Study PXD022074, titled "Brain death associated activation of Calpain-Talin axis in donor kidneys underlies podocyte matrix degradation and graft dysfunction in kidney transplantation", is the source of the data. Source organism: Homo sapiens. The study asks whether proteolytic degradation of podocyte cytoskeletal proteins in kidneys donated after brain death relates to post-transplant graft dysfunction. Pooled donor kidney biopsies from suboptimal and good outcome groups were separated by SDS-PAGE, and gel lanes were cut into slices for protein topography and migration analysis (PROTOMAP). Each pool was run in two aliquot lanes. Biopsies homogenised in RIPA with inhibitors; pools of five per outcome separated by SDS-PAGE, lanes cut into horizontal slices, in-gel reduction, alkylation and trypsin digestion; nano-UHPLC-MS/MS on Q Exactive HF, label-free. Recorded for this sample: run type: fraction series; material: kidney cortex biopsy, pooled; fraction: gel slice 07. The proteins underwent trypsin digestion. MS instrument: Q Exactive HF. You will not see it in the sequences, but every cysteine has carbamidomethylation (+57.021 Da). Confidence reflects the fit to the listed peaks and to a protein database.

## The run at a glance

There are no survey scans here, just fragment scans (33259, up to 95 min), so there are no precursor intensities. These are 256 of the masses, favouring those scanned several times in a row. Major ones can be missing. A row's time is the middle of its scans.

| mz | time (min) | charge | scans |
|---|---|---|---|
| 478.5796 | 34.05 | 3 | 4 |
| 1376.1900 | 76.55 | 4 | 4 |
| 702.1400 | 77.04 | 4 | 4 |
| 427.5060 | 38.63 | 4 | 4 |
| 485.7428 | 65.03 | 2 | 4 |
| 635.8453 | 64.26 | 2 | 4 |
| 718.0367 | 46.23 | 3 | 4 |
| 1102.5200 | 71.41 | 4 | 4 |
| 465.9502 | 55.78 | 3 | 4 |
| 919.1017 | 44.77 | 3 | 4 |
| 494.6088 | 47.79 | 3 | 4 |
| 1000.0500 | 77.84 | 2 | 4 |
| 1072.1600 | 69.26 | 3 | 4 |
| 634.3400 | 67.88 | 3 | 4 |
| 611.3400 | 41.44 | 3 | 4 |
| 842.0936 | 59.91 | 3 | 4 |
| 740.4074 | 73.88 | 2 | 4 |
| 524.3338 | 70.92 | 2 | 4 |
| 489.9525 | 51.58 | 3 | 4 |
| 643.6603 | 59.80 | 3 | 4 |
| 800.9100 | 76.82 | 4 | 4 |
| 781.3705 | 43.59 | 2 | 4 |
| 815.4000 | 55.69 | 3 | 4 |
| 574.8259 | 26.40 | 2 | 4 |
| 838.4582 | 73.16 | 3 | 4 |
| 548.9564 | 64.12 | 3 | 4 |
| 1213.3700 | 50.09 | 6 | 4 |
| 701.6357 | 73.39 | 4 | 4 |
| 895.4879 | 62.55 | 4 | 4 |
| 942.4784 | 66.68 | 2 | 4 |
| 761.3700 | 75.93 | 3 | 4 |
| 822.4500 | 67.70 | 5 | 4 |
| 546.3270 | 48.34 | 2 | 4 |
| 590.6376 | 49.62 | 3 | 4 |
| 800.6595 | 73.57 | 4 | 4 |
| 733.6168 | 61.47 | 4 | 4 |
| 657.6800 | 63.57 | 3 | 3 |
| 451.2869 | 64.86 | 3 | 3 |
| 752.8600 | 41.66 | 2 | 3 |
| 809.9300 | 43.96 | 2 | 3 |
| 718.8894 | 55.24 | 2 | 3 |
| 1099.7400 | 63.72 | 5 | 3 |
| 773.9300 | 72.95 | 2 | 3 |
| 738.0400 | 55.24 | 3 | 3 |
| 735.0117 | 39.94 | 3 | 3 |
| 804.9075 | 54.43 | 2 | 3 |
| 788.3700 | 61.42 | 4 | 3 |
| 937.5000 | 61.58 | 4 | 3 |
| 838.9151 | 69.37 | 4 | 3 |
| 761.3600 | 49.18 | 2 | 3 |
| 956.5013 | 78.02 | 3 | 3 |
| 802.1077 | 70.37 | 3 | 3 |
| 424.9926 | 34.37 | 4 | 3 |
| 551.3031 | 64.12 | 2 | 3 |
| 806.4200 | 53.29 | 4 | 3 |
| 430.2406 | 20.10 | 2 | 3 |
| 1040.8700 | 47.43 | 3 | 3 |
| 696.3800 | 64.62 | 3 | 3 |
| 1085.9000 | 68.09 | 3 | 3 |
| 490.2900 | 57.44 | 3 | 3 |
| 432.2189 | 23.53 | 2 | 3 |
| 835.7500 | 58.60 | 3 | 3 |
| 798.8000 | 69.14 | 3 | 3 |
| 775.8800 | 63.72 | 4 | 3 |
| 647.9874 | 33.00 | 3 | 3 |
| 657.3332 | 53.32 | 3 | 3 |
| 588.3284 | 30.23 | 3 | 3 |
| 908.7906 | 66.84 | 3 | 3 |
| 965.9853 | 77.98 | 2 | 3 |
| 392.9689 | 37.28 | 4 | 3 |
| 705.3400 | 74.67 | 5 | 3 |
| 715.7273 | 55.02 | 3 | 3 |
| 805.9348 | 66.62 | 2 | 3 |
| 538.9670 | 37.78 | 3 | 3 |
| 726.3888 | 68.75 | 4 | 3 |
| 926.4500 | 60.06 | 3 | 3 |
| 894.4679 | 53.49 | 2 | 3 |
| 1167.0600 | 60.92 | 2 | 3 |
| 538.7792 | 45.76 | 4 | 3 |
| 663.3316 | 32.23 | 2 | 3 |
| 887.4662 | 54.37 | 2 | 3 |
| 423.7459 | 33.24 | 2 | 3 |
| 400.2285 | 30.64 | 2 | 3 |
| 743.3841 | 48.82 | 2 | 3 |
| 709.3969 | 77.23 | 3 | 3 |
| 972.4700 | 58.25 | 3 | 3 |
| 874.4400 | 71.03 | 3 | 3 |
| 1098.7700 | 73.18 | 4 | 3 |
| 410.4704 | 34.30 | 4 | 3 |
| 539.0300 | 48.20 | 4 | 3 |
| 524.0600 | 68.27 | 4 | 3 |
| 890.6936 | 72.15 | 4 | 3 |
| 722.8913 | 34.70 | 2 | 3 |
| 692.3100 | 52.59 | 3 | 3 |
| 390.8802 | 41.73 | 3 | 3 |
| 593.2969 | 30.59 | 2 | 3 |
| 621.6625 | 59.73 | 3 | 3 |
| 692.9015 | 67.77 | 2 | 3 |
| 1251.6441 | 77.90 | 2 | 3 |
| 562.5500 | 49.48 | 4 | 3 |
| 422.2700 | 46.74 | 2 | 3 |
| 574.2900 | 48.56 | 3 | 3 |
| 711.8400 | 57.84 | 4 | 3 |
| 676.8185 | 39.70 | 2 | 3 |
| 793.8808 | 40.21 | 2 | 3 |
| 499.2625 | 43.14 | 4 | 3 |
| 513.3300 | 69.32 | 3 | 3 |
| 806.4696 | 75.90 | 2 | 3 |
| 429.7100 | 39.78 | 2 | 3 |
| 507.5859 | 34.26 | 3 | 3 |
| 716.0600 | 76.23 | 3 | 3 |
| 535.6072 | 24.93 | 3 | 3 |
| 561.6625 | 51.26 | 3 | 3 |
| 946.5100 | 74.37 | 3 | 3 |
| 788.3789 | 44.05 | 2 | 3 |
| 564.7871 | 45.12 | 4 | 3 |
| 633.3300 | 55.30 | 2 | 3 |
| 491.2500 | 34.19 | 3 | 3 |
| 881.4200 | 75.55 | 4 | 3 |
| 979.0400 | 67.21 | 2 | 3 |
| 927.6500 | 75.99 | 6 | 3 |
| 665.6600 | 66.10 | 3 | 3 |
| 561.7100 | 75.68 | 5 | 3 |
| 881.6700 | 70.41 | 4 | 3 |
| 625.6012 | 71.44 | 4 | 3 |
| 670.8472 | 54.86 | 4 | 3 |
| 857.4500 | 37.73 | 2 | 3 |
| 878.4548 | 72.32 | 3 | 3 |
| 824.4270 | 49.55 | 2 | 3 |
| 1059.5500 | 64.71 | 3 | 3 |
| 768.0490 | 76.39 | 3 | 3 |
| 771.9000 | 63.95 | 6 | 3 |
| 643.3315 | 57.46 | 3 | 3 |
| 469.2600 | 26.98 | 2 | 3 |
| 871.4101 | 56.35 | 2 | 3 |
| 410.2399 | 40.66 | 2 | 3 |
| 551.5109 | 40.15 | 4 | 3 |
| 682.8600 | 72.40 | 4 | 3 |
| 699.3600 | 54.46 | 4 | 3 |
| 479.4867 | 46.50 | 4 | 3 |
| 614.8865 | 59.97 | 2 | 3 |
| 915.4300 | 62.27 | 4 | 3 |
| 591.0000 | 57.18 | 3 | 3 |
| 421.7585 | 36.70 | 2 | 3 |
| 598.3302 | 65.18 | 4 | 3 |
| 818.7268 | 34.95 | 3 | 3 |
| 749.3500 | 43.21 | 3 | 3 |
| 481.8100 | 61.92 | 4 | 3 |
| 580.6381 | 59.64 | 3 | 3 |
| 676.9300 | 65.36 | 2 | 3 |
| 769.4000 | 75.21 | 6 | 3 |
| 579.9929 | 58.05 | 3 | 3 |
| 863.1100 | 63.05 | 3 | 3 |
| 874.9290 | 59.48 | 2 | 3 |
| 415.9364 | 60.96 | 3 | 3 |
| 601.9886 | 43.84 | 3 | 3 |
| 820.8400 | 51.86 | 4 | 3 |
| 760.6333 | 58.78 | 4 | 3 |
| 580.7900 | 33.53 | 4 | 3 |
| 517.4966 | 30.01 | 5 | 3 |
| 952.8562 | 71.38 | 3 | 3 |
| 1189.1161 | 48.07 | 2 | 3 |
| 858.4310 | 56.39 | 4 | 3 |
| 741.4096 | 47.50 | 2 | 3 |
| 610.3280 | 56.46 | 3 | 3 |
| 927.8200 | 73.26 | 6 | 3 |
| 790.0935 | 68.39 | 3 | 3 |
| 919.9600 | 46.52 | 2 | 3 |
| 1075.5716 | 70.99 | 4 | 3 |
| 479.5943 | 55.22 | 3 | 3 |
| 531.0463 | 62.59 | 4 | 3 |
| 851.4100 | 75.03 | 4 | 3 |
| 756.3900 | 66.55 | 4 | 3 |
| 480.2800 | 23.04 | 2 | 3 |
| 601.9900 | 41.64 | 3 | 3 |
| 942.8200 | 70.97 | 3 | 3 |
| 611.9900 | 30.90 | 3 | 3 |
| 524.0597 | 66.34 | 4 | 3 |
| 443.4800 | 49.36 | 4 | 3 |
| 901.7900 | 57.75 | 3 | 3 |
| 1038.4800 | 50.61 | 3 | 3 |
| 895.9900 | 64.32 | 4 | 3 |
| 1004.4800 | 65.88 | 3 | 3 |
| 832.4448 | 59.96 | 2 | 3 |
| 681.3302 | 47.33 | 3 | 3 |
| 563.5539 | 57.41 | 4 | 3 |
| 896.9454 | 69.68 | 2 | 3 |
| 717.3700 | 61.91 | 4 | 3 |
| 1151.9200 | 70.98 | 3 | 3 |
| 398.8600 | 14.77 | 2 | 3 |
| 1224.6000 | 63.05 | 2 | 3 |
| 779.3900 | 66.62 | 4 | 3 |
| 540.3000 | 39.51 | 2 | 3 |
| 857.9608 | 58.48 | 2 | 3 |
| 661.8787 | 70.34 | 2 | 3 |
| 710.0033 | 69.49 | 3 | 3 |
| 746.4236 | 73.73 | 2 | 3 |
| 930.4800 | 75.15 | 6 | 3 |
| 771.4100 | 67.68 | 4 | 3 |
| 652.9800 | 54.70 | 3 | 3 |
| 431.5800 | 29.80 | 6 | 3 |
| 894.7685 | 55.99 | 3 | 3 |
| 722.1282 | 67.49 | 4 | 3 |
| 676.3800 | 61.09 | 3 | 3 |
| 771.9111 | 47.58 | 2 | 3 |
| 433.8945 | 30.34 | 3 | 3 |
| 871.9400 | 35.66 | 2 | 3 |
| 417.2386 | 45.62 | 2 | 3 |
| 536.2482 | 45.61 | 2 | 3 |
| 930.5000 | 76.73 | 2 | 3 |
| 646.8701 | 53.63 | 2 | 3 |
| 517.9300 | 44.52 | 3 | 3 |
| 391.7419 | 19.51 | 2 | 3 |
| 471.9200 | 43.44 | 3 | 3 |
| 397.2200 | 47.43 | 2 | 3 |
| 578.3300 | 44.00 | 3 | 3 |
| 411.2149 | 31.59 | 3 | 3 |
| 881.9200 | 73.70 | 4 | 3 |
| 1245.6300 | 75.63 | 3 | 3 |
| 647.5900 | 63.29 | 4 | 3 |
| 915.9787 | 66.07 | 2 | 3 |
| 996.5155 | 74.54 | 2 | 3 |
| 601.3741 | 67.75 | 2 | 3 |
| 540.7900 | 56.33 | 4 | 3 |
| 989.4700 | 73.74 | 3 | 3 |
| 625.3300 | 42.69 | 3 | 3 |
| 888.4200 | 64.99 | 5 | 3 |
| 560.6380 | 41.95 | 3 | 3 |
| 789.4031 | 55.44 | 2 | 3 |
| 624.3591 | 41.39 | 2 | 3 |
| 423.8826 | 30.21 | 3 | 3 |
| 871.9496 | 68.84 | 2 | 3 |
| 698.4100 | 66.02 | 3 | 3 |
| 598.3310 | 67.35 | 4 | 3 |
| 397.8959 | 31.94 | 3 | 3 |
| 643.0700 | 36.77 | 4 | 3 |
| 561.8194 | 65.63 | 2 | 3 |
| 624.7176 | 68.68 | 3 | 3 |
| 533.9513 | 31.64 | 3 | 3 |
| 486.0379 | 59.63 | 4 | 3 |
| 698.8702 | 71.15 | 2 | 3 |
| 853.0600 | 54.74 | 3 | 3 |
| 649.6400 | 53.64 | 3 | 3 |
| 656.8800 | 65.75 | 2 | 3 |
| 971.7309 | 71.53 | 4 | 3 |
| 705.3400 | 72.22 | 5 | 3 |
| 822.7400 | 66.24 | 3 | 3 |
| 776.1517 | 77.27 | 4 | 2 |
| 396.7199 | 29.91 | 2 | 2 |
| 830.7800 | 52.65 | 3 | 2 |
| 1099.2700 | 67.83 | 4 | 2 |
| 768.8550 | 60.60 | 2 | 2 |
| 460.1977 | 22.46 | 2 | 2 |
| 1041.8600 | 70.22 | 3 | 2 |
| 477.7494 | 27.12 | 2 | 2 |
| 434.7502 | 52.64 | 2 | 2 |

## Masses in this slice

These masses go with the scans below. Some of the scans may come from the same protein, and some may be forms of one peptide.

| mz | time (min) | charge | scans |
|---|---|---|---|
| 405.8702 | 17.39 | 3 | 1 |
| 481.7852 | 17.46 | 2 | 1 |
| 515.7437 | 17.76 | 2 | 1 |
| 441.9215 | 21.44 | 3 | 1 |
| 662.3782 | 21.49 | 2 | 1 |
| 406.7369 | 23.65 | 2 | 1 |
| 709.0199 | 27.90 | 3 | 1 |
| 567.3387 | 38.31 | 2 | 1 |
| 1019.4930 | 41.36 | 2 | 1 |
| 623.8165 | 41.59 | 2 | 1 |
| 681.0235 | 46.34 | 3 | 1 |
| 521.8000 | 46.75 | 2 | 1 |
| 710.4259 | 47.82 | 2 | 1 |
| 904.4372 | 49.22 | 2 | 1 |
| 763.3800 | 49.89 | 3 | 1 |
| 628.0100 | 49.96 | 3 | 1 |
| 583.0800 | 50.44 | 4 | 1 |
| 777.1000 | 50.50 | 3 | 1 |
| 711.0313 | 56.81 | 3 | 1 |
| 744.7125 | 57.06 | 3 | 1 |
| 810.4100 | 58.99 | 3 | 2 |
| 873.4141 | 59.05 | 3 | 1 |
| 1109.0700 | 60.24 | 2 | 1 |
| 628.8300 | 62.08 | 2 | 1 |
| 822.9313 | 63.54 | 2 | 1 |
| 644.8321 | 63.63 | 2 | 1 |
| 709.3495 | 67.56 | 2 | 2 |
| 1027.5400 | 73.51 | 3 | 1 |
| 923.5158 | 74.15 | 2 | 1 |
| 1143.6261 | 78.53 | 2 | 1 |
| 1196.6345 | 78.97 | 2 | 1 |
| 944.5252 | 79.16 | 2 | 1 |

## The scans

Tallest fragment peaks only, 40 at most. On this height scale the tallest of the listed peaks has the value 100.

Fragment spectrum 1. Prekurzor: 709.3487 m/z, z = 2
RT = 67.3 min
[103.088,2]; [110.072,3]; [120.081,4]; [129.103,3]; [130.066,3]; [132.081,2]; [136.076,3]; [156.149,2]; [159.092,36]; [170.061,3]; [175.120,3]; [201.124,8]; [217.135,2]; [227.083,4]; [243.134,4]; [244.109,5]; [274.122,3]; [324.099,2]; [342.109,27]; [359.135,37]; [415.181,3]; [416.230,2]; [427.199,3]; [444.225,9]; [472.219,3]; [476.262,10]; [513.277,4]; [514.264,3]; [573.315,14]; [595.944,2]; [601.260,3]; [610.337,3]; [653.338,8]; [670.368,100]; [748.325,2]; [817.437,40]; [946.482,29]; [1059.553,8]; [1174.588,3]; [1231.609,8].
Top candidate: WGDIEFPPPFGR
P(correct): 0.99
Source protein: ATP-citrate synthase (ACLY, P53396)
Identified fragments:
175.120,y1
476.262,y4
573.315,y5
670.368,y6
817.437,y7
946.482,y8
1059.553,y9
1174.588,y10
1231.609,y11
244.109,b2
359.135,b3
472.219,b4
601.260,b5
748.325,b6
653.338,y6-NH3
444.225,a4
243.134,internal IE
415.181,internal GDIE
120.081,F immonium
159.092,W immonium

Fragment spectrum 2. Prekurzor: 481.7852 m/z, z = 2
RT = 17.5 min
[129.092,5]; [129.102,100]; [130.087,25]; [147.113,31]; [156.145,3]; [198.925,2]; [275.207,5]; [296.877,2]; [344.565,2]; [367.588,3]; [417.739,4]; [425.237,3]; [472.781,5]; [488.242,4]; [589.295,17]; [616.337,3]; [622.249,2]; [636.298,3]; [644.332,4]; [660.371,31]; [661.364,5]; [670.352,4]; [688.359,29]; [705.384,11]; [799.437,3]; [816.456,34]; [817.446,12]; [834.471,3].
Top candidate: RTETTVKK
P(correct): 0.95
Source protein: Catenin delta-1 (CTNND1, O60716)
Identified fragments:
147.113,y1
275.207,y2
488.242,b4
589.295,b5
688.359,b6
816.456,b7
129.102,y1-H2O
130.087,y1-NH3
670.352,b6-H2O
799.437,b7-NH3
660.371,a6
472.781,p-H2O++

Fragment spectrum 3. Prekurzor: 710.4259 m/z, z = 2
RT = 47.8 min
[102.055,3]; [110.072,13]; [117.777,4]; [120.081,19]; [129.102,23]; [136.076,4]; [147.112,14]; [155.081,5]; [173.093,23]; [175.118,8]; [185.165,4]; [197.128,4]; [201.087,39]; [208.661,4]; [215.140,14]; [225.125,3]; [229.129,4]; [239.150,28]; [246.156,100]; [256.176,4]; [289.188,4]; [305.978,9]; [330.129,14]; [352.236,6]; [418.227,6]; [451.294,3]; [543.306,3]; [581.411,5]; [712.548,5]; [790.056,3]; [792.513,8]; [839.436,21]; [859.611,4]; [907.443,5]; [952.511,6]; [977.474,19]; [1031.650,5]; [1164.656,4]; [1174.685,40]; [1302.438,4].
Top candidate: VRLVLPNPGLDAR
P(correct): 0.99
Source protein: Sodium-dependent neutral amino acid transporter B(0)AT1 (SLC6A19, Q695T7)
Identified fragments:
175.118,y1
246.156,y2
839.436,y8
952.511,y9
256.176,b2
581.411,b5
792.513,b7
1174.685,b11
229.129,y2-NH3
239.150,b2-NH3
352.236,b3-NH3
155.081,internal PG

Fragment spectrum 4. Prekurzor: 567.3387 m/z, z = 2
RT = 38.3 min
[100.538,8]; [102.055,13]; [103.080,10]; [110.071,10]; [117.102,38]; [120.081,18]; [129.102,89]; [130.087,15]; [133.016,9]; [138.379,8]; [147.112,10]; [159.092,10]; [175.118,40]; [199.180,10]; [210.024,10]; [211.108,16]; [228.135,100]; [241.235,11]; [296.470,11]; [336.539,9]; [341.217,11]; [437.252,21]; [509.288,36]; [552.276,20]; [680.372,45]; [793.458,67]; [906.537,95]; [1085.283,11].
Top candidate: VQILKDYVR
P(correct): 0.99
Source protein: ATP-citrate synthase (ACLY, P53396)
Identified fragments:
175.118,y1
437.252,y3
552.276,y4
680.372,y5
793.458,y6
906.537,y7
228.135,b2
341.217,b3
509.288,y8-NH3++
211.108,b2-NH3

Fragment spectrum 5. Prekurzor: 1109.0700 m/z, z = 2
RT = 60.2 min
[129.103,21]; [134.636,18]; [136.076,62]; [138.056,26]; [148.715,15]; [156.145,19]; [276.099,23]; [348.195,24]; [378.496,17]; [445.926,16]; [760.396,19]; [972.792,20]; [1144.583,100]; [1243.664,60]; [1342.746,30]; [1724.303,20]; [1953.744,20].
Top candidate: MSINAEEVVVGDLVEVKGGDR selected as M+1
P(correct): 0.60
Source protein: Sodium/potassium-transporting ATPase subunit alpha-1 (ATP1A1, P05023), if the peptide is right
Identified fragments:
760.396,y7
1144.583,y11
1243.664,y12
1342.746,y13

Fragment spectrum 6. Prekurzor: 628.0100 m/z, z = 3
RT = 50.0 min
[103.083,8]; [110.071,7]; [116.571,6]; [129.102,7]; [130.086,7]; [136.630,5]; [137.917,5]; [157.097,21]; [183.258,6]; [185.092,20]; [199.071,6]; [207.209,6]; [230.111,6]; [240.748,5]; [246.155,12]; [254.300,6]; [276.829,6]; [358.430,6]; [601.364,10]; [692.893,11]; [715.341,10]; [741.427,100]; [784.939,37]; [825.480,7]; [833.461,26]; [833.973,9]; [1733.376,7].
Top candidate: ESPSPSVREQLALLEAR
P(correct): 0.90
Source protein: Coiled-coil and C2 domain-containing protein 1B (CC2D1B, Q5T0F9)
Identified fragments:
246.155,y2
601.364,y5
692.893,y12++
741.427,y13++
784.939,y14++
833.461,y15++
199.071,b2-H2O
157.097,internal SP-CO
185.092,internal SP

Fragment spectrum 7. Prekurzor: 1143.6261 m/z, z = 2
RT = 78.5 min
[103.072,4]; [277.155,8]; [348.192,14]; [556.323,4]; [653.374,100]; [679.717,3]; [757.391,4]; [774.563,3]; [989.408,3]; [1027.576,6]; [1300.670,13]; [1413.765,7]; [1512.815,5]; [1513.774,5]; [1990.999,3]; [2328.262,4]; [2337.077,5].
Top candidate: YLALANQVLSWNFLPPNLGR
P(correct): 0.90
Source protein: Exportin-4 (XPO4, Q9C0E2)
Identified fragments:
556.323,y5
653.374,y6
1027.576,y9
1300.670,y11
1413.765,y12
1512.815,y13
277.155,b2
348.192,b3
757.391,b7-NH3

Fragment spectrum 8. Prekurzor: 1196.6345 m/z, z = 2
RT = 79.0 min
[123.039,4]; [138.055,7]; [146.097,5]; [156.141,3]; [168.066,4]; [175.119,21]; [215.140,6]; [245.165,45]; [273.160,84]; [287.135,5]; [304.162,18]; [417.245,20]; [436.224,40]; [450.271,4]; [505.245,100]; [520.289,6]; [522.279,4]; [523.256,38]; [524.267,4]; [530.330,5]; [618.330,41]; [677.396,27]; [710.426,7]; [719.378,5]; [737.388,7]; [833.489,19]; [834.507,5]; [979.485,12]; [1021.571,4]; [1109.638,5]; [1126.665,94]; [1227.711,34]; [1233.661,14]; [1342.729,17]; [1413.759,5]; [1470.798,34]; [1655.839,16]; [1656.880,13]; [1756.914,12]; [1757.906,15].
Top candidate: (+26.02)-VFYSITGQGADTPPVGVFIIER
P(correct): 0.90
Source protein: Cadherin-1 (CDH1, P12830)
Identified fragments:
175.119,y1
304.162,y2
417.245,y3
530.330,y4
677.396,y5
833.489,y7
1126.665,y10
1227.711,y11
1342.729,y12
1413.759,y13
1470.798,y14
1756.914,y17
273.160,b2
436.224,b3
523.256,b4
737.388,b6
979.485,b9
287.135,y2-NH3
1109.638,y10-NH3
505.245,b4-H2O
618.330,b5-H2O
719.378,b6-H2O
245.165,a2
215.140,internal IT
450.271,internal PPVGV
1757.906,y17 isotope

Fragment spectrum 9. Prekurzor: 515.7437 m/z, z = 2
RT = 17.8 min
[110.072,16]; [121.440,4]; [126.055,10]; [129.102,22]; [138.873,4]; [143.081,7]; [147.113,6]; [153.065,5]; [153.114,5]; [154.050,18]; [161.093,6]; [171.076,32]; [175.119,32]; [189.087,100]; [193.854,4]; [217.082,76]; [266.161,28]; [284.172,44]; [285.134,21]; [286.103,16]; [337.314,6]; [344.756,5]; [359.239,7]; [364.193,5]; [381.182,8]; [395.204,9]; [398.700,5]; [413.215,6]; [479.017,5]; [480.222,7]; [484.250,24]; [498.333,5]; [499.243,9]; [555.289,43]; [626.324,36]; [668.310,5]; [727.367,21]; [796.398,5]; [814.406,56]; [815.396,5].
Top candidate: SESTAAAEHK
P(correct): 0.99
Source protein: Phosphoenolpyruvate carboxykinase [GTP], mitochondrial (PCK2, Q16822)
Identified fragments:
147.113,y1
284.172,y2
413.215,y3
484.250,y4
555.289,y5
626.324,y6
727.367,y7
364.193,y7++
814.406,y8
217.082,b2
129.102,y1-H2O
266.161,y2-H2O
395.204,y3-H2O
796.398,y8-H2O
398.700,y8-H2O++
286.103,b3-H2O
189.087,a2
143.081,internal AA
110.072,H immonium

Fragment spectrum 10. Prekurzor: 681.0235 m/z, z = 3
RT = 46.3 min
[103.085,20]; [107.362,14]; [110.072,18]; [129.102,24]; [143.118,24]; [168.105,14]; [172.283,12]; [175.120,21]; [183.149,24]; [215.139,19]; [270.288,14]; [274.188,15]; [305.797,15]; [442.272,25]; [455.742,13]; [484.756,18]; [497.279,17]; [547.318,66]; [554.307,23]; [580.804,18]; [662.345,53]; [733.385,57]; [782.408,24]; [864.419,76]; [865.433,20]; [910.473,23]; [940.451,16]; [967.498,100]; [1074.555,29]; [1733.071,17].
Top candidate: VRVSPQDANPLMAN(+0.98)GTLTR
P(correct): 0.90
Source protein: Catenin delta-1 (CTNND1, O60716)
Identified fragments:
175.120,y1
547.318,y5
662.345,y6
733.385,y7
864.419,y8
1074.555,y10
442.272,b4
782.408,b7
967.498,b9
580.804,b11-NH3++
215.139,internal TL

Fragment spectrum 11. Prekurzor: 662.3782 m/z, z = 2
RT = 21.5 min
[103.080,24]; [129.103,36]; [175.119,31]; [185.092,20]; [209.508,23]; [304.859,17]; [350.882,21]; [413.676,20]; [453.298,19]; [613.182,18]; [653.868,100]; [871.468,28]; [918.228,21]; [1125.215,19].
Top candidate: KPARPTVPSSQR
P(correct): 0.60
Source protein: Coiled-coil and C2 domain-containing protein 1B (CC2D1B, Q5T0F9), if the peptide is right
Identified fragments:
175.119,y1
871.468,y8
453.298,b4
653.868,p-NH3++
185.092,internal PS

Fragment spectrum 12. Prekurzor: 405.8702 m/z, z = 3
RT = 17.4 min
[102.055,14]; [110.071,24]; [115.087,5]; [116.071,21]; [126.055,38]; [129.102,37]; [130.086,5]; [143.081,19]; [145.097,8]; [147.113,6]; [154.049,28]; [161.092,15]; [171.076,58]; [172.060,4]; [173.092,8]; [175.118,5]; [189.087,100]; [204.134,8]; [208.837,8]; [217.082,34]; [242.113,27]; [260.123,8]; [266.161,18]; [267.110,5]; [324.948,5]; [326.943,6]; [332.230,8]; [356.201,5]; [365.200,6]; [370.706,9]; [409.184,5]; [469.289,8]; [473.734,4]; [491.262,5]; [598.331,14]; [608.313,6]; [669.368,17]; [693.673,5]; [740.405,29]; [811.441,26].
Relative to scan 9, the neutral mass is about 185.12 Da heavier. The peaks in common include that scan's b2 and y1. Moved by the same mass: that scan's y2 to 469.289 (y4 here), y3 to 598.331 (y5 here), y4 to 669.368 (y6 here), y5 to 740.405 (y7 here), y6 to 811.441 (y8 here).
Top candidate: SESTAAAEHKGK
P(correct): 0.99
Source protein: Phosphoenolpyruvate carboxykinase [GTP], mitochondrial (PCK2, Q16822)
Identified fragments:
147.113,y1
204.134,y2
332.230,y3
469.289,y4
598.331,y5
669.368,y6
740.405,y7
370.706,y7++
811.441,y8
217.082,b2
129.102,y1-H2O
130.086,y1-NH3
491.262,y10-H2O++
189.087,a2
115.087,internal AA-CO
143.081,internal AA
145.097,internal TA-CO
173.092,internal TA
242.113,internal STA-H2O
260.123,internal STA
266.161,internal HK
267.110,internal EH
409.184,internal AAEH
102.055,E immonium
110.071,H immonium

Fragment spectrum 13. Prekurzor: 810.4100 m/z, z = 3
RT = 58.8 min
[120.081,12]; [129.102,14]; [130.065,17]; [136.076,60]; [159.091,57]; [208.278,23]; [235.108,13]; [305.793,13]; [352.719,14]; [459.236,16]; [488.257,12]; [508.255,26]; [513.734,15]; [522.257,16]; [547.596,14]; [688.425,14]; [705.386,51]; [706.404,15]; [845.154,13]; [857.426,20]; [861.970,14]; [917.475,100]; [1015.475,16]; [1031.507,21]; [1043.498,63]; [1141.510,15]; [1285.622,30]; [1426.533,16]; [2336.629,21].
Top candidate: IWRDTANWLEINPDTGAISTR
P(correct): 0.90
Source protein: Cadherin-1 (CDH1, P12830)
Identified fragments:
705.386,y7
917.475,y9
459.236,y9++
1031.507,y10
857.426,b7
1043.498,b8
522.257,b8++
1285.622,b10
513.734,b8-NH3++
159.091,W immonium

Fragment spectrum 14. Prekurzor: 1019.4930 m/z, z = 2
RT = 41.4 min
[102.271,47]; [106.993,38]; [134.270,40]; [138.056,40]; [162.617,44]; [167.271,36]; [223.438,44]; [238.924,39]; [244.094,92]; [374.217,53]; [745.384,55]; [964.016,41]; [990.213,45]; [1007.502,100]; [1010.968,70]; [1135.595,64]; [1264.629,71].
Top candidate: DQTEATQEKYVLEEAQR
P(correct): 0.90
Source protein: Oxysterol-binding protein-related protein 8 (OSBPL8, Q9BZF1)
Identified fragments:
374.217,y3
745.384,y6
1007.502,y8
1135.595,y9
1264.629,y10
244.094,b2
1010.968,p-NH3++

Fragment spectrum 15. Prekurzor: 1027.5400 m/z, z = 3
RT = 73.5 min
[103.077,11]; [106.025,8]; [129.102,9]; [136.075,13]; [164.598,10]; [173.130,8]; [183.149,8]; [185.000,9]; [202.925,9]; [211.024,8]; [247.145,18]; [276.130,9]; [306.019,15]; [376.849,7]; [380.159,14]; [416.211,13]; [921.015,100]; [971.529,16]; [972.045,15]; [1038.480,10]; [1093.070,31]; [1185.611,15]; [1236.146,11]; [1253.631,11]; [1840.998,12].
Top candidate: VFYSITGQGADTPPVGVFIIERETGWLK
P(correct): 0.60
Source protein: Cadherin-1 (CDH1, P12830), if the peptide is right
Identified fragments:
1840.998,y16
921.015,y16++
971.529,y17++
1093.070,y20++
1185.611,y22++
1236.146,y23++
247.145,b2
129.102,y1-H2O
136.075,Y immonium

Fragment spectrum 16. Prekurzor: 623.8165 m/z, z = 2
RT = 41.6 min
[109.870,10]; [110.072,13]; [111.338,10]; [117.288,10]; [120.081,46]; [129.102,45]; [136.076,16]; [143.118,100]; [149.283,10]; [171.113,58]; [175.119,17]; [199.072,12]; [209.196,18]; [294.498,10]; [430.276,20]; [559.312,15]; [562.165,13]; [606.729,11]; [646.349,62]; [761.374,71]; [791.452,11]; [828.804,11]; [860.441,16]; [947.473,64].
Top candidate: GLESVDSEALAR
P(correct): 0.99
Source protein: Formin-like protein 3 (FMNL3, Q8IVF7)
Identified fragments:
175.119,y1
430.276,y4
559.312,y5
646.349,y6
761.374,y7
860.441,y8
947.473,y9
171.113,b2
143.118,a2

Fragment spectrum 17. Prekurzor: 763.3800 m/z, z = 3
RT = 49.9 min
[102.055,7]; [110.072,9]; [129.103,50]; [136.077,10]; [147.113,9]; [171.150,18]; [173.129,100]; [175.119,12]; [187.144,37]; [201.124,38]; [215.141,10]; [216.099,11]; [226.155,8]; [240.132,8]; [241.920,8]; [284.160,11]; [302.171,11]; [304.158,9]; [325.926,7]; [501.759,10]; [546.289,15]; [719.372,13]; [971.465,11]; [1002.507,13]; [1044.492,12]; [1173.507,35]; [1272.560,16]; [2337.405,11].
Top candidate: TVTIN(+0.98)TEQKVSDFYDIEER
P(correct): 0.45
Runners-up: TVTINTEQKVSDFYDIEER selected as M+1 - 0.35; TVTINTEQ(+0.98)KVSDFYDIEER - 0.10
The 1 Da shift has two readings: isotope or deamidation.
Source protein: Myosin light chain kinase, smooth muscle (MYLK, Q15746)
Identified fragments (first sequence):
175.119,y1
304.158,y2
546.289,y4
1173.507,y9
1044.492,y17++
201.124,b2
302.171,b3
284.160,b3-H2O
173.129,a2
187.144,internal TI-CO
215.141,internal TI
102.055,E immonium
136.077,Y immonium

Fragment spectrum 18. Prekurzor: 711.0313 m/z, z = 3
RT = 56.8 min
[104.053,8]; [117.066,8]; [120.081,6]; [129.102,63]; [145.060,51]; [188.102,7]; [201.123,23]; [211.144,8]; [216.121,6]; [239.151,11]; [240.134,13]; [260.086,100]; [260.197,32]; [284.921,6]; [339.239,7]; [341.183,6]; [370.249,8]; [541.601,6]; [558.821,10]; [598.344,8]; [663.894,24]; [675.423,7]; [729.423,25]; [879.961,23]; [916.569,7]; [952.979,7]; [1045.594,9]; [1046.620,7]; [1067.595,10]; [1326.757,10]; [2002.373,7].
Top candidate: SGDLGDMEPLKGTTPLMQKI
P(correct): 0.90
Source protein: a variant or close relative of Catenin delta-1 (CTNND1, O60716)
Identified fragments:
260.197,y2
729.423,y6
558.821,y10++
1326.757,y12
663.894,y12++
879.961,y16++
145.060,b2
260.086,b3
117.066,a2
211.144,internal PL
339.239,internal PLK
104.053,M immonium

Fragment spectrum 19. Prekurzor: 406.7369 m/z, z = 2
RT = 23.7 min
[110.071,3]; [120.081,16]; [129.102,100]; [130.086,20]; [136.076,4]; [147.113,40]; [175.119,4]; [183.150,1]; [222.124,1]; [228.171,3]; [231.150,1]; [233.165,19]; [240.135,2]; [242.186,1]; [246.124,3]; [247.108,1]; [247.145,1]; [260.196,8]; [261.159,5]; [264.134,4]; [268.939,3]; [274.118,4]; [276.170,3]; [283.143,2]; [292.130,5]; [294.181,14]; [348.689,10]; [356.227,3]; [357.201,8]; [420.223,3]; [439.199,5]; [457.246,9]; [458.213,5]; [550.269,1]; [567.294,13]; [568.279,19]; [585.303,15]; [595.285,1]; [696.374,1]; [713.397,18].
Top candidate: KVAGYFK
P(correct): 0.55
Runners-up: VKAGYFK - 0.40
Two adjacent residues could be the other way round.
Source protein: Sterile alpha motif domain-containing protein 9 (SAMD9, Q5K651), if the peptide is right
Identified fragments (first sequence):
147.113,y1
294.181,y2
457.246,y3
585.303,y5
228.171,b2
356.227,b4
129.102,y1-H2O
130.086,y1-NH3
276.170,y2-H2O
568.279,y5-NH3
292.130,internal AGY
439.199,internal AGYF
120.081,F immonium
136.076,Y immonium

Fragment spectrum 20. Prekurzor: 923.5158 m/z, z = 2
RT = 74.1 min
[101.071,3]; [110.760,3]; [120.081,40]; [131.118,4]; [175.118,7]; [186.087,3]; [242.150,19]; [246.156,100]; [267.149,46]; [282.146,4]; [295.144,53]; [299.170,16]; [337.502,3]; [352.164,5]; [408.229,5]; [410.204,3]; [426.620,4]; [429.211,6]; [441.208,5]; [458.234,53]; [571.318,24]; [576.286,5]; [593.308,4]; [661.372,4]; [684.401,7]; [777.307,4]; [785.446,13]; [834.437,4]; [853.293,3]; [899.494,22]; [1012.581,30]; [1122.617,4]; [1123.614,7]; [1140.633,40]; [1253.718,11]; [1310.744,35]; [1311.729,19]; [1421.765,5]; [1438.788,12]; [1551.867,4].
Top candidate: FFLQGIQLNTILPDAR
P(correct): 0.99
Source protein: Lysosome-associated membrane glycoprotein 1 (LAMP1, P11279)
Identified fragments:
175.118,y1
246.156,y2
458.234,y4
571.318,y5
684.401,y6
785.446,y7
899.494,y8
1012.581,y9
1140.633,y10
1253.718,y11
1310.744,y12
1438.788,y13
1551.867,y14
295.144,b2
408.229,b3
593.308,b5
834.437,b7
441.208,y4-NH3
1122.617,y10-H2O
1123.614,y10-NH3
1421.765,y13-NH3
576.286,b5-NH3
267.149,a2
186.087,internal QG
242.150,internal LQ
299.170,internal LQG
101.071,Q immonium
120.081,F immonium

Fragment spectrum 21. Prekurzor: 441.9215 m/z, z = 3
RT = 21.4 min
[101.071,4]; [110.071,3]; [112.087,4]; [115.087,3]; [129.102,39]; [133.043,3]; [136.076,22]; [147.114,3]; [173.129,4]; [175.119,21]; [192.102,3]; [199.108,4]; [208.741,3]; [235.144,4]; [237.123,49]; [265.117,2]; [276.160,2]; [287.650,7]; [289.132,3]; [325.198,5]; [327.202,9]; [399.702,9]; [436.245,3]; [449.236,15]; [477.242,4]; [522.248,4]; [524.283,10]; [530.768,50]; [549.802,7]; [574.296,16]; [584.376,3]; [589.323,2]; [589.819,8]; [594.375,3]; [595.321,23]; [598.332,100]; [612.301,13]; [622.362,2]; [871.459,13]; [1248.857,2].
Top candidate: KPARPTVPSSQR
P(correct): 0.99
Source protein: Coiled-coil and C2 domain-containing protein 1B (CC2D1B, Q5T0F9)
Identified fragments:
175.119,y1
477.242,y4
574.296,y5
287.650,y5++
871.459,y8
549.802,y10++
598.332,y11++
589.323,y11-H2O++
589.819,y11-NH3++
436.245,p-NH3+++
325.198,internal PAR
101.071,Q immonium
112.087,R-NH3 immonium

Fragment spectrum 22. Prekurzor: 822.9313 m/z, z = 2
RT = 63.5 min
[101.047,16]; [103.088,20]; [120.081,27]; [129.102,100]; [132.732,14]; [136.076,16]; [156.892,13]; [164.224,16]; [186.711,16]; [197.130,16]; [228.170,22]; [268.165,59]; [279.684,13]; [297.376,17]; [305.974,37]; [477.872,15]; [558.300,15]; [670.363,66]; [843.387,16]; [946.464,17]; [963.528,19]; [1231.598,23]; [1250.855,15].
Relative to scan 1, the neutral mass is about 227.17 Da heavier. Shared peaks include that scan's y6, y8 and y11.
Top candidate: VKWGDIEFPPPFGR
P(correct): 0.90
Source protein: ATP-citrate synthase (ACLY, P53396)
Identified fragments:
670.363,y6
946.464,y8
1231.598,y11
228.170,b2
120.081,F immonium

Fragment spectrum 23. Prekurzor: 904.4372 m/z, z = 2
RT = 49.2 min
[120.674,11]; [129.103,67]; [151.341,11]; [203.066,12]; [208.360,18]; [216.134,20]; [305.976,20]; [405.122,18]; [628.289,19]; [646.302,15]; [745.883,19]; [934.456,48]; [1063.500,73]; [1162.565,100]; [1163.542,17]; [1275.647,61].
Top candidate: DSDSKLVENCVCLLR
P(correct): 0.99
Source protein: Catenin delta-1 (CTNND1, O60716)
Identified fragments:
934.456,y7
1063.500,y8
1162.565,y9
1275.647,y10
203.066,b2
405.122,b4
646.302,b6
628.289,b6-H2O
216.134,internal SK

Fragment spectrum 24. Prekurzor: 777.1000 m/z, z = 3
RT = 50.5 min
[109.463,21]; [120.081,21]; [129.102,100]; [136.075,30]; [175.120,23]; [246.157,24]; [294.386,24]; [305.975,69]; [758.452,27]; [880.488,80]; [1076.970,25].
Top candidate: KVLDLSDKYTATLPNQVGIPR selected as M+1
P(correct): 0.60
Source protein: WD repeat-containing protein 72 (WDR72, Q3MJ13), if the peptide is right
Identified fragments:
175.120,y1
880.488,y8
136.075,Y immonium

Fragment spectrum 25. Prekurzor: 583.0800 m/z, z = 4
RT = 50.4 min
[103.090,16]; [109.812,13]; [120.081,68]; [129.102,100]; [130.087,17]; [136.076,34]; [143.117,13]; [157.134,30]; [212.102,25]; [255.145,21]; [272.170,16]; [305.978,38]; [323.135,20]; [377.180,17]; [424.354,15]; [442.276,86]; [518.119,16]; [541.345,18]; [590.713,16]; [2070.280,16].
Top candidate: KVLDLSDKYTATLPNQVGIPR selected as M+1
P(correct): 0.55
Source protein: WD repeat-containing protein 72 (WDR72, Q3MJ13), if the peptide is right
Identified fragments:
272.170,y2
442.276,y4
541.345,y5
255.145,y2-NH3
136.076,Y immonium

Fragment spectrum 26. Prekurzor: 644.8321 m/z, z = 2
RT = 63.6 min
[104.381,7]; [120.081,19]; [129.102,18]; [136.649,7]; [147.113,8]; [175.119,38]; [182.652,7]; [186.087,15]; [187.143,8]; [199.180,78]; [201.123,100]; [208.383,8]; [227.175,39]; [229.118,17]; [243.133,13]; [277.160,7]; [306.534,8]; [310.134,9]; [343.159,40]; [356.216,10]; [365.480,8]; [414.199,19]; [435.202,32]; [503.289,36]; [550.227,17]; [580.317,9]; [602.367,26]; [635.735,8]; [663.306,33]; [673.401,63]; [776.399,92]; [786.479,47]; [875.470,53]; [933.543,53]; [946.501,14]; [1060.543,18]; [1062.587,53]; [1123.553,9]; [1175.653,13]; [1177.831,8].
Top candidate: DINAVLIDMER
P(correct): 0.99
Source protein: Double-stranded RNA-specific adenosine deaminase (ADAR, P55265)
Identified fragments:
175.119,y1
435.202,y3
550.227,y4
663.306,y5
776.399,y6
875.470,y7
946.501,y8
1060.543,y9
229.118,b2
343.159,b3
414.199,b4
201.123,a2
186.087,internal NA
199.180,internal LI-CO
227.175,internal LI

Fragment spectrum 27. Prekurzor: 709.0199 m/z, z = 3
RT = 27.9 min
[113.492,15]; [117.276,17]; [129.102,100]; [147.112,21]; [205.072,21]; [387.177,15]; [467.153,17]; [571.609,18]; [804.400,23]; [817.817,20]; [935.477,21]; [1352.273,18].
Top candidate: KKFYIFSQ(+0.98)FMYDEHIK
P(correct): 0.30
Runners-up: KKFYIFSQFMYDEHIK selected as M+1 - 0.30
The 1 Da shift has two readings: isotope or deamidation.
Source protein: WASH complex subunit 4 (WASHC4, Q2M389), if the peptide is right
Identified fragments (first sequence):
147.112,y1
804.400,y6
129.102,b2++

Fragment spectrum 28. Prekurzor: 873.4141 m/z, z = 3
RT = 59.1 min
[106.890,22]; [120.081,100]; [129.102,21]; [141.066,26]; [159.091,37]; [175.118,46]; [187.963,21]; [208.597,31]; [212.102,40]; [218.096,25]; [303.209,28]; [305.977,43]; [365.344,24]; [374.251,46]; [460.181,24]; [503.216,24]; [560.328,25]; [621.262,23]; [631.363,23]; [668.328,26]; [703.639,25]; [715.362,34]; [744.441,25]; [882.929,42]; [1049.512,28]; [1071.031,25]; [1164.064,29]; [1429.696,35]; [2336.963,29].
Top candidate: ASASGFADFTSFGNEEQQLAWAKR
P(correct): 0.90
Source protein: Isoform 2 of Epidermal growth factor receptor substrate 15-like 1 (EPS15L1, Q9UBC2-2)
Identified fragments:
175.118,y1
303.209,y2
374.251,y3
560.328,y4
631.363,y5
744.441,y6
1429.696,y12
715.362,y12++
882.929,y15++
1049.512,y18++
141.066,b2-H2O
212.102,b3-H2O
503.216,b6-H2O
120.081,F immonium
159.091,W immonium

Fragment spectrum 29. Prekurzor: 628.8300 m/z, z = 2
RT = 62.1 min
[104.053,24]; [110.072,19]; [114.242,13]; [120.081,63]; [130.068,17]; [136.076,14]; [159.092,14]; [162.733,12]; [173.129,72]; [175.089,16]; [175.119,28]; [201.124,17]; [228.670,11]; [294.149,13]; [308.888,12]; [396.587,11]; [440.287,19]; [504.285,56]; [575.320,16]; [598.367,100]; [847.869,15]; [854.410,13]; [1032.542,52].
Top candidate: unidentified

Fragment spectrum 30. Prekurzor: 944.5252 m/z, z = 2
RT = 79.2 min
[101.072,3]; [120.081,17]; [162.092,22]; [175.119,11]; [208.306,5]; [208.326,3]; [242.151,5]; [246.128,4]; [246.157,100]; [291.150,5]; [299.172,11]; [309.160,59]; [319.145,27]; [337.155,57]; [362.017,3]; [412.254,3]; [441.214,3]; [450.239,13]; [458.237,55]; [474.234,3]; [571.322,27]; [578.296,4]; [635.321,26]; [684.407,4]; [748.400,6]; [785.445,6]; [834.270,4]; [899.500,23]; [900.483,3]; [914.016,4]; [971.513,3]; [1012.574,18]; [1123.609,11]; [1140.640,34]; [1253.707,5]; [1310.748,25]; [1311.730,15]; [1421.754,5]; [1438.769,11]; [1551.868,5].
Relative to scan 20, this peptide measures about 42.02 Da heavier. Shared peaks include that scan's y4, y5, y6, y7, y8, y9, y10 and y12. Moved by the same mass: that scan's b2 to 337.155, b3 to 450.239, b5 to 635.321.
Top candidate: (+42.01)-FFLQGIQLNTILPDAR
P(correct): 0.85
Source protein: Lysosome-associated membrane glycoprotein 1 (LAMP1, P11279)
Identified fragments:
175.119,y1
246.157,y2
458.237,y4
571.322,y5
684.407,y6
785.445,y7
899.500,y8
1012.574,y9
1140.640,y10
1310.748,y12
337.155,b2
450.239,b3
578.296,b4
635.321,b5
748.400,b6
441.214,y4-NH3
1123.609,y10-NH3
319.145,b2-H2O
162.092,a1
309.160,a2
242.151,internal LQ
299.172,internal LQG
412.254,internal LQGI
101.072,Q immonium
120.081,F immonium

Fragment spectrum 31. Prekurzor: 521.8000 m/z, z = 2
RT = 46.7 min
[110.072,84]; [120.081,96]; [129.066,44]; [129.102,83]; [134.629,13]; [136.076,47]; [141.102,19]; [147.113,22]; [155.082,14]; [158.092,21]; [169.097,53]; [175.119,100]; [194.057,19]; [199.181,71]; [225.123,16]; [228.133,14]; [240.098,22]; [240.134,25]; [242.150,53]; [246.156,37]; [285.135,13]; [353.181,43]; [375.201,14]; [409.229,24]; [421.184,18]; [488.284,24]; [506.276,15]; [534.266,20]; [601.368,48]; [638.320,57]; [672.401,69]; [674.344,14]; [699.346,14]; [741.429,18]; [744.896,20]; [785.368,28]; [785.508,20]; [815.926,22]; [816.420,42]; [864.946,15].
Top candidate: EQLALLEAR
P(correct): 0.99
Source protein: Coiled-coil and C2 domain-containing protein 1B (CC2D1B, Q5T0F9)
Identified fragments:
175.119,y1
246.156,y2
375.201,y3
488.284,y4
601.368,y5
672.401,y6
158.092,y1-NH3
240.098,b2-H2O
353.181,b3-H2O

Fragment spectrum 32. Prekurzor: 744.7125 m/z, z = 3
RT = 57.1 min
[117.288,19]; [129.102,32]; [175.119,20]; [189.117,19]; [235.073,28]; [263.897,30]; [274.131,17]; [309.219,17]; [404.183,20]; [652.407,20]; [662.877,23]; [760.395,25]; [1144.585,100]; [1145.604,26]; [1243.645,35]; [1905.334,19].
Top candidate: M(+15.99)SINAEEVVVGDLVEVKGGDR
P(correct): 0.90
Source protein: Sodium/potassium-transporting ATPase subunit alpha-1 (ATP1A1, P05023)
Identified fragments:
175.119,y1
404.183,y4
760.395,y7
1144.585,y11
1243.645,y12
235.073,b2
662.877,y13-H2O++

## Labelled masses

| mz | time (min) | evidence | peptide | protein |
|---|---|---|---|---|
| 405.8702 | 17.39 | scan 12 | SESTAAAEHKGK | PCK2 |
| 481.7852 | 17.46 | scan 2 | RTETTVKK | CTNND1 |
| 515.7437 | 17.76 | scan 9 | SESTAAAEHK | PCK2 |
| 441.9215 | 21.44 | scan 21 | KPARPTVPSSQR | CC2D1B |
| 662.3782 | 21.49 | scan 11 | KPARPTVPSSQR (uncertain) | CC2D1B, if the peptide is right |
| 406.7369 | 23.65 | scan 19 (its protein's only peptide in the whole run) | KVAGYFK (uncertain) | SAMD9, if the peptide is right (rests on one peptide) |
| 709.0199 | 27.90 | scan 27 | KKFYIFSQ(+0.98)FMYDEHIK (only a guess) | WASHC4, if the peptide is right |
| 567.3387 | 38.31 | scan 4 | VQILKDYVR | ACLY |
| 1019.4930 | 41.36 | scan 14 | DQTEATQEKYVLEEAQR | OSBPL8 |
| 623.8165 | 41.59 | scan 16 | GLESVDSEALAR | FMNL3 |
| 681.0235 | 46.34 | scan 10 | VRVSPQDANPLMAN(+0.98)GTLTR | CTNND1 |
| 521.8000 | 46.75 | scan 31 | EQLALLEAR | CC2D1B |
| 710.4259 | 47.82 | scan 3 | VRLVLPNPGLDAR | SLC6A19 |
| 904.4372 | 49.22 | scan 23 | DSDSKLVENCVCLLR | CTNND1 |
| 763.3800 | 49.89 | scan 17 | TVTIN(+0.98)TEQKVSDFYDIEER (uncertain) | MYLK |
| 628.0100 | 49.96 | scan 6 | ESPSPSVREQLALLEAR | CC2D1B |
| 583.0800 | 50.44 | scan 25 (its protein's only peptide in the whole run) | KVLDLSDKYTATLPNQVGIPR selected as M+1 (uncertain) | WDR72, if the peptide is right (rests on one peptide) |
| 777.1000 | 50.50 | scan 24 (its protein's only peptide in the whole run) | KVLDLSDKYTATLPNQVGIPR selected as M+1 (uncertain) | WDR72, if the peptide is right (rests on one peptide) |
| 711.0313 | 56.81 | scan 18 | SGDLGDMEPLKGTTPLMQKI | a variant or close relative of CTNND1 |
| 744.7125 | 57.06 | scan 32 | M(+15.99)SINAEEVVVGDLVEVKGGDR | ATP1A1 |
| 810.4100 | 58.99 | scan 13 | IWRDTANWLEINPDTGAISTR | CDH1 |
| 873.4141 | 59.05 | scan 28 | ASASGFADFTSFGNEEQQLAWAKR | EPS15L1 |
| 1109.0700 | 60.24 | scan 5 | MSINAEEVVVGDLVEVKGGDR selected as M+1 (uncertain) | ATP1A1, if the peptide is right |
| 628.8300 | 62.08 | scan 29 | unassigned | - |
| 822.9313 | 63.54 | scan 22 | VKWGDIEFPPPFGR | ACLY |
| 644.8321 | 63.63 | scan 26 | DINAVLIDMER | ADAR |
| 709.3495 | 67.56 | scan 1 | WGDIEFPPPFGR | ACLY |
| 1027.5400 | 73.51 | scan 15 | VFYSITGQGADTPPVGVFIIERETGWLK (uncertain) | CDH1, if the peptide is right |
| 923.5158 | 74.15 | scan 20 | FFLQGIQLNTILPDAR | LAMP1 |
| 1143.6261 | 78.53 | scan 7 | YLALANQVLSWNFLPPNLGR | XPO4 |
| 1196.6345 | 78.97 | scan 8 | (+26.02)-VFYSITGQGADTPPVGVFIIER | CDH1 |
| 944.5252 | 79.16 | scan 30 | (+42.01)-FFLQGIQLNTILPDAR | LAMP1 |

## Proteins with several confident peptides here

- Scans 1, 4 and 22: 3 peptides of ATP-citrate synthase (ACLY, P53396). These scans cover residues 231-244 and 987-995 of its 1101 residues.
- Scans 2, 10, 18 and 23: 4 peptides of Catenin delta-1 (CTNND1, O60716) or of its close relatives.
- Scans 6, 21 and 31: 3 peptides of Coiled-coil and C2 domain-containing protein 1B (CC2D1B, Q5T0F9). These scans cover residues 505-516 and 527-543 of its 858 residues. Scan 11 may belong here too.
- Scans 8 and 13: 2 peptides of Cadherin-1 (CDH1, P12830). These scans cover residues 188-209 and 525-545 of its 882 residues. Scan 15 may belong here too.
- Scans 9 and 12: 2 peptides of Phosphoenolpyruvate carboxykinase [GTP], mitochondrial (PCK2, Q16822). These scans cover residues 480-491 of its 640 residues.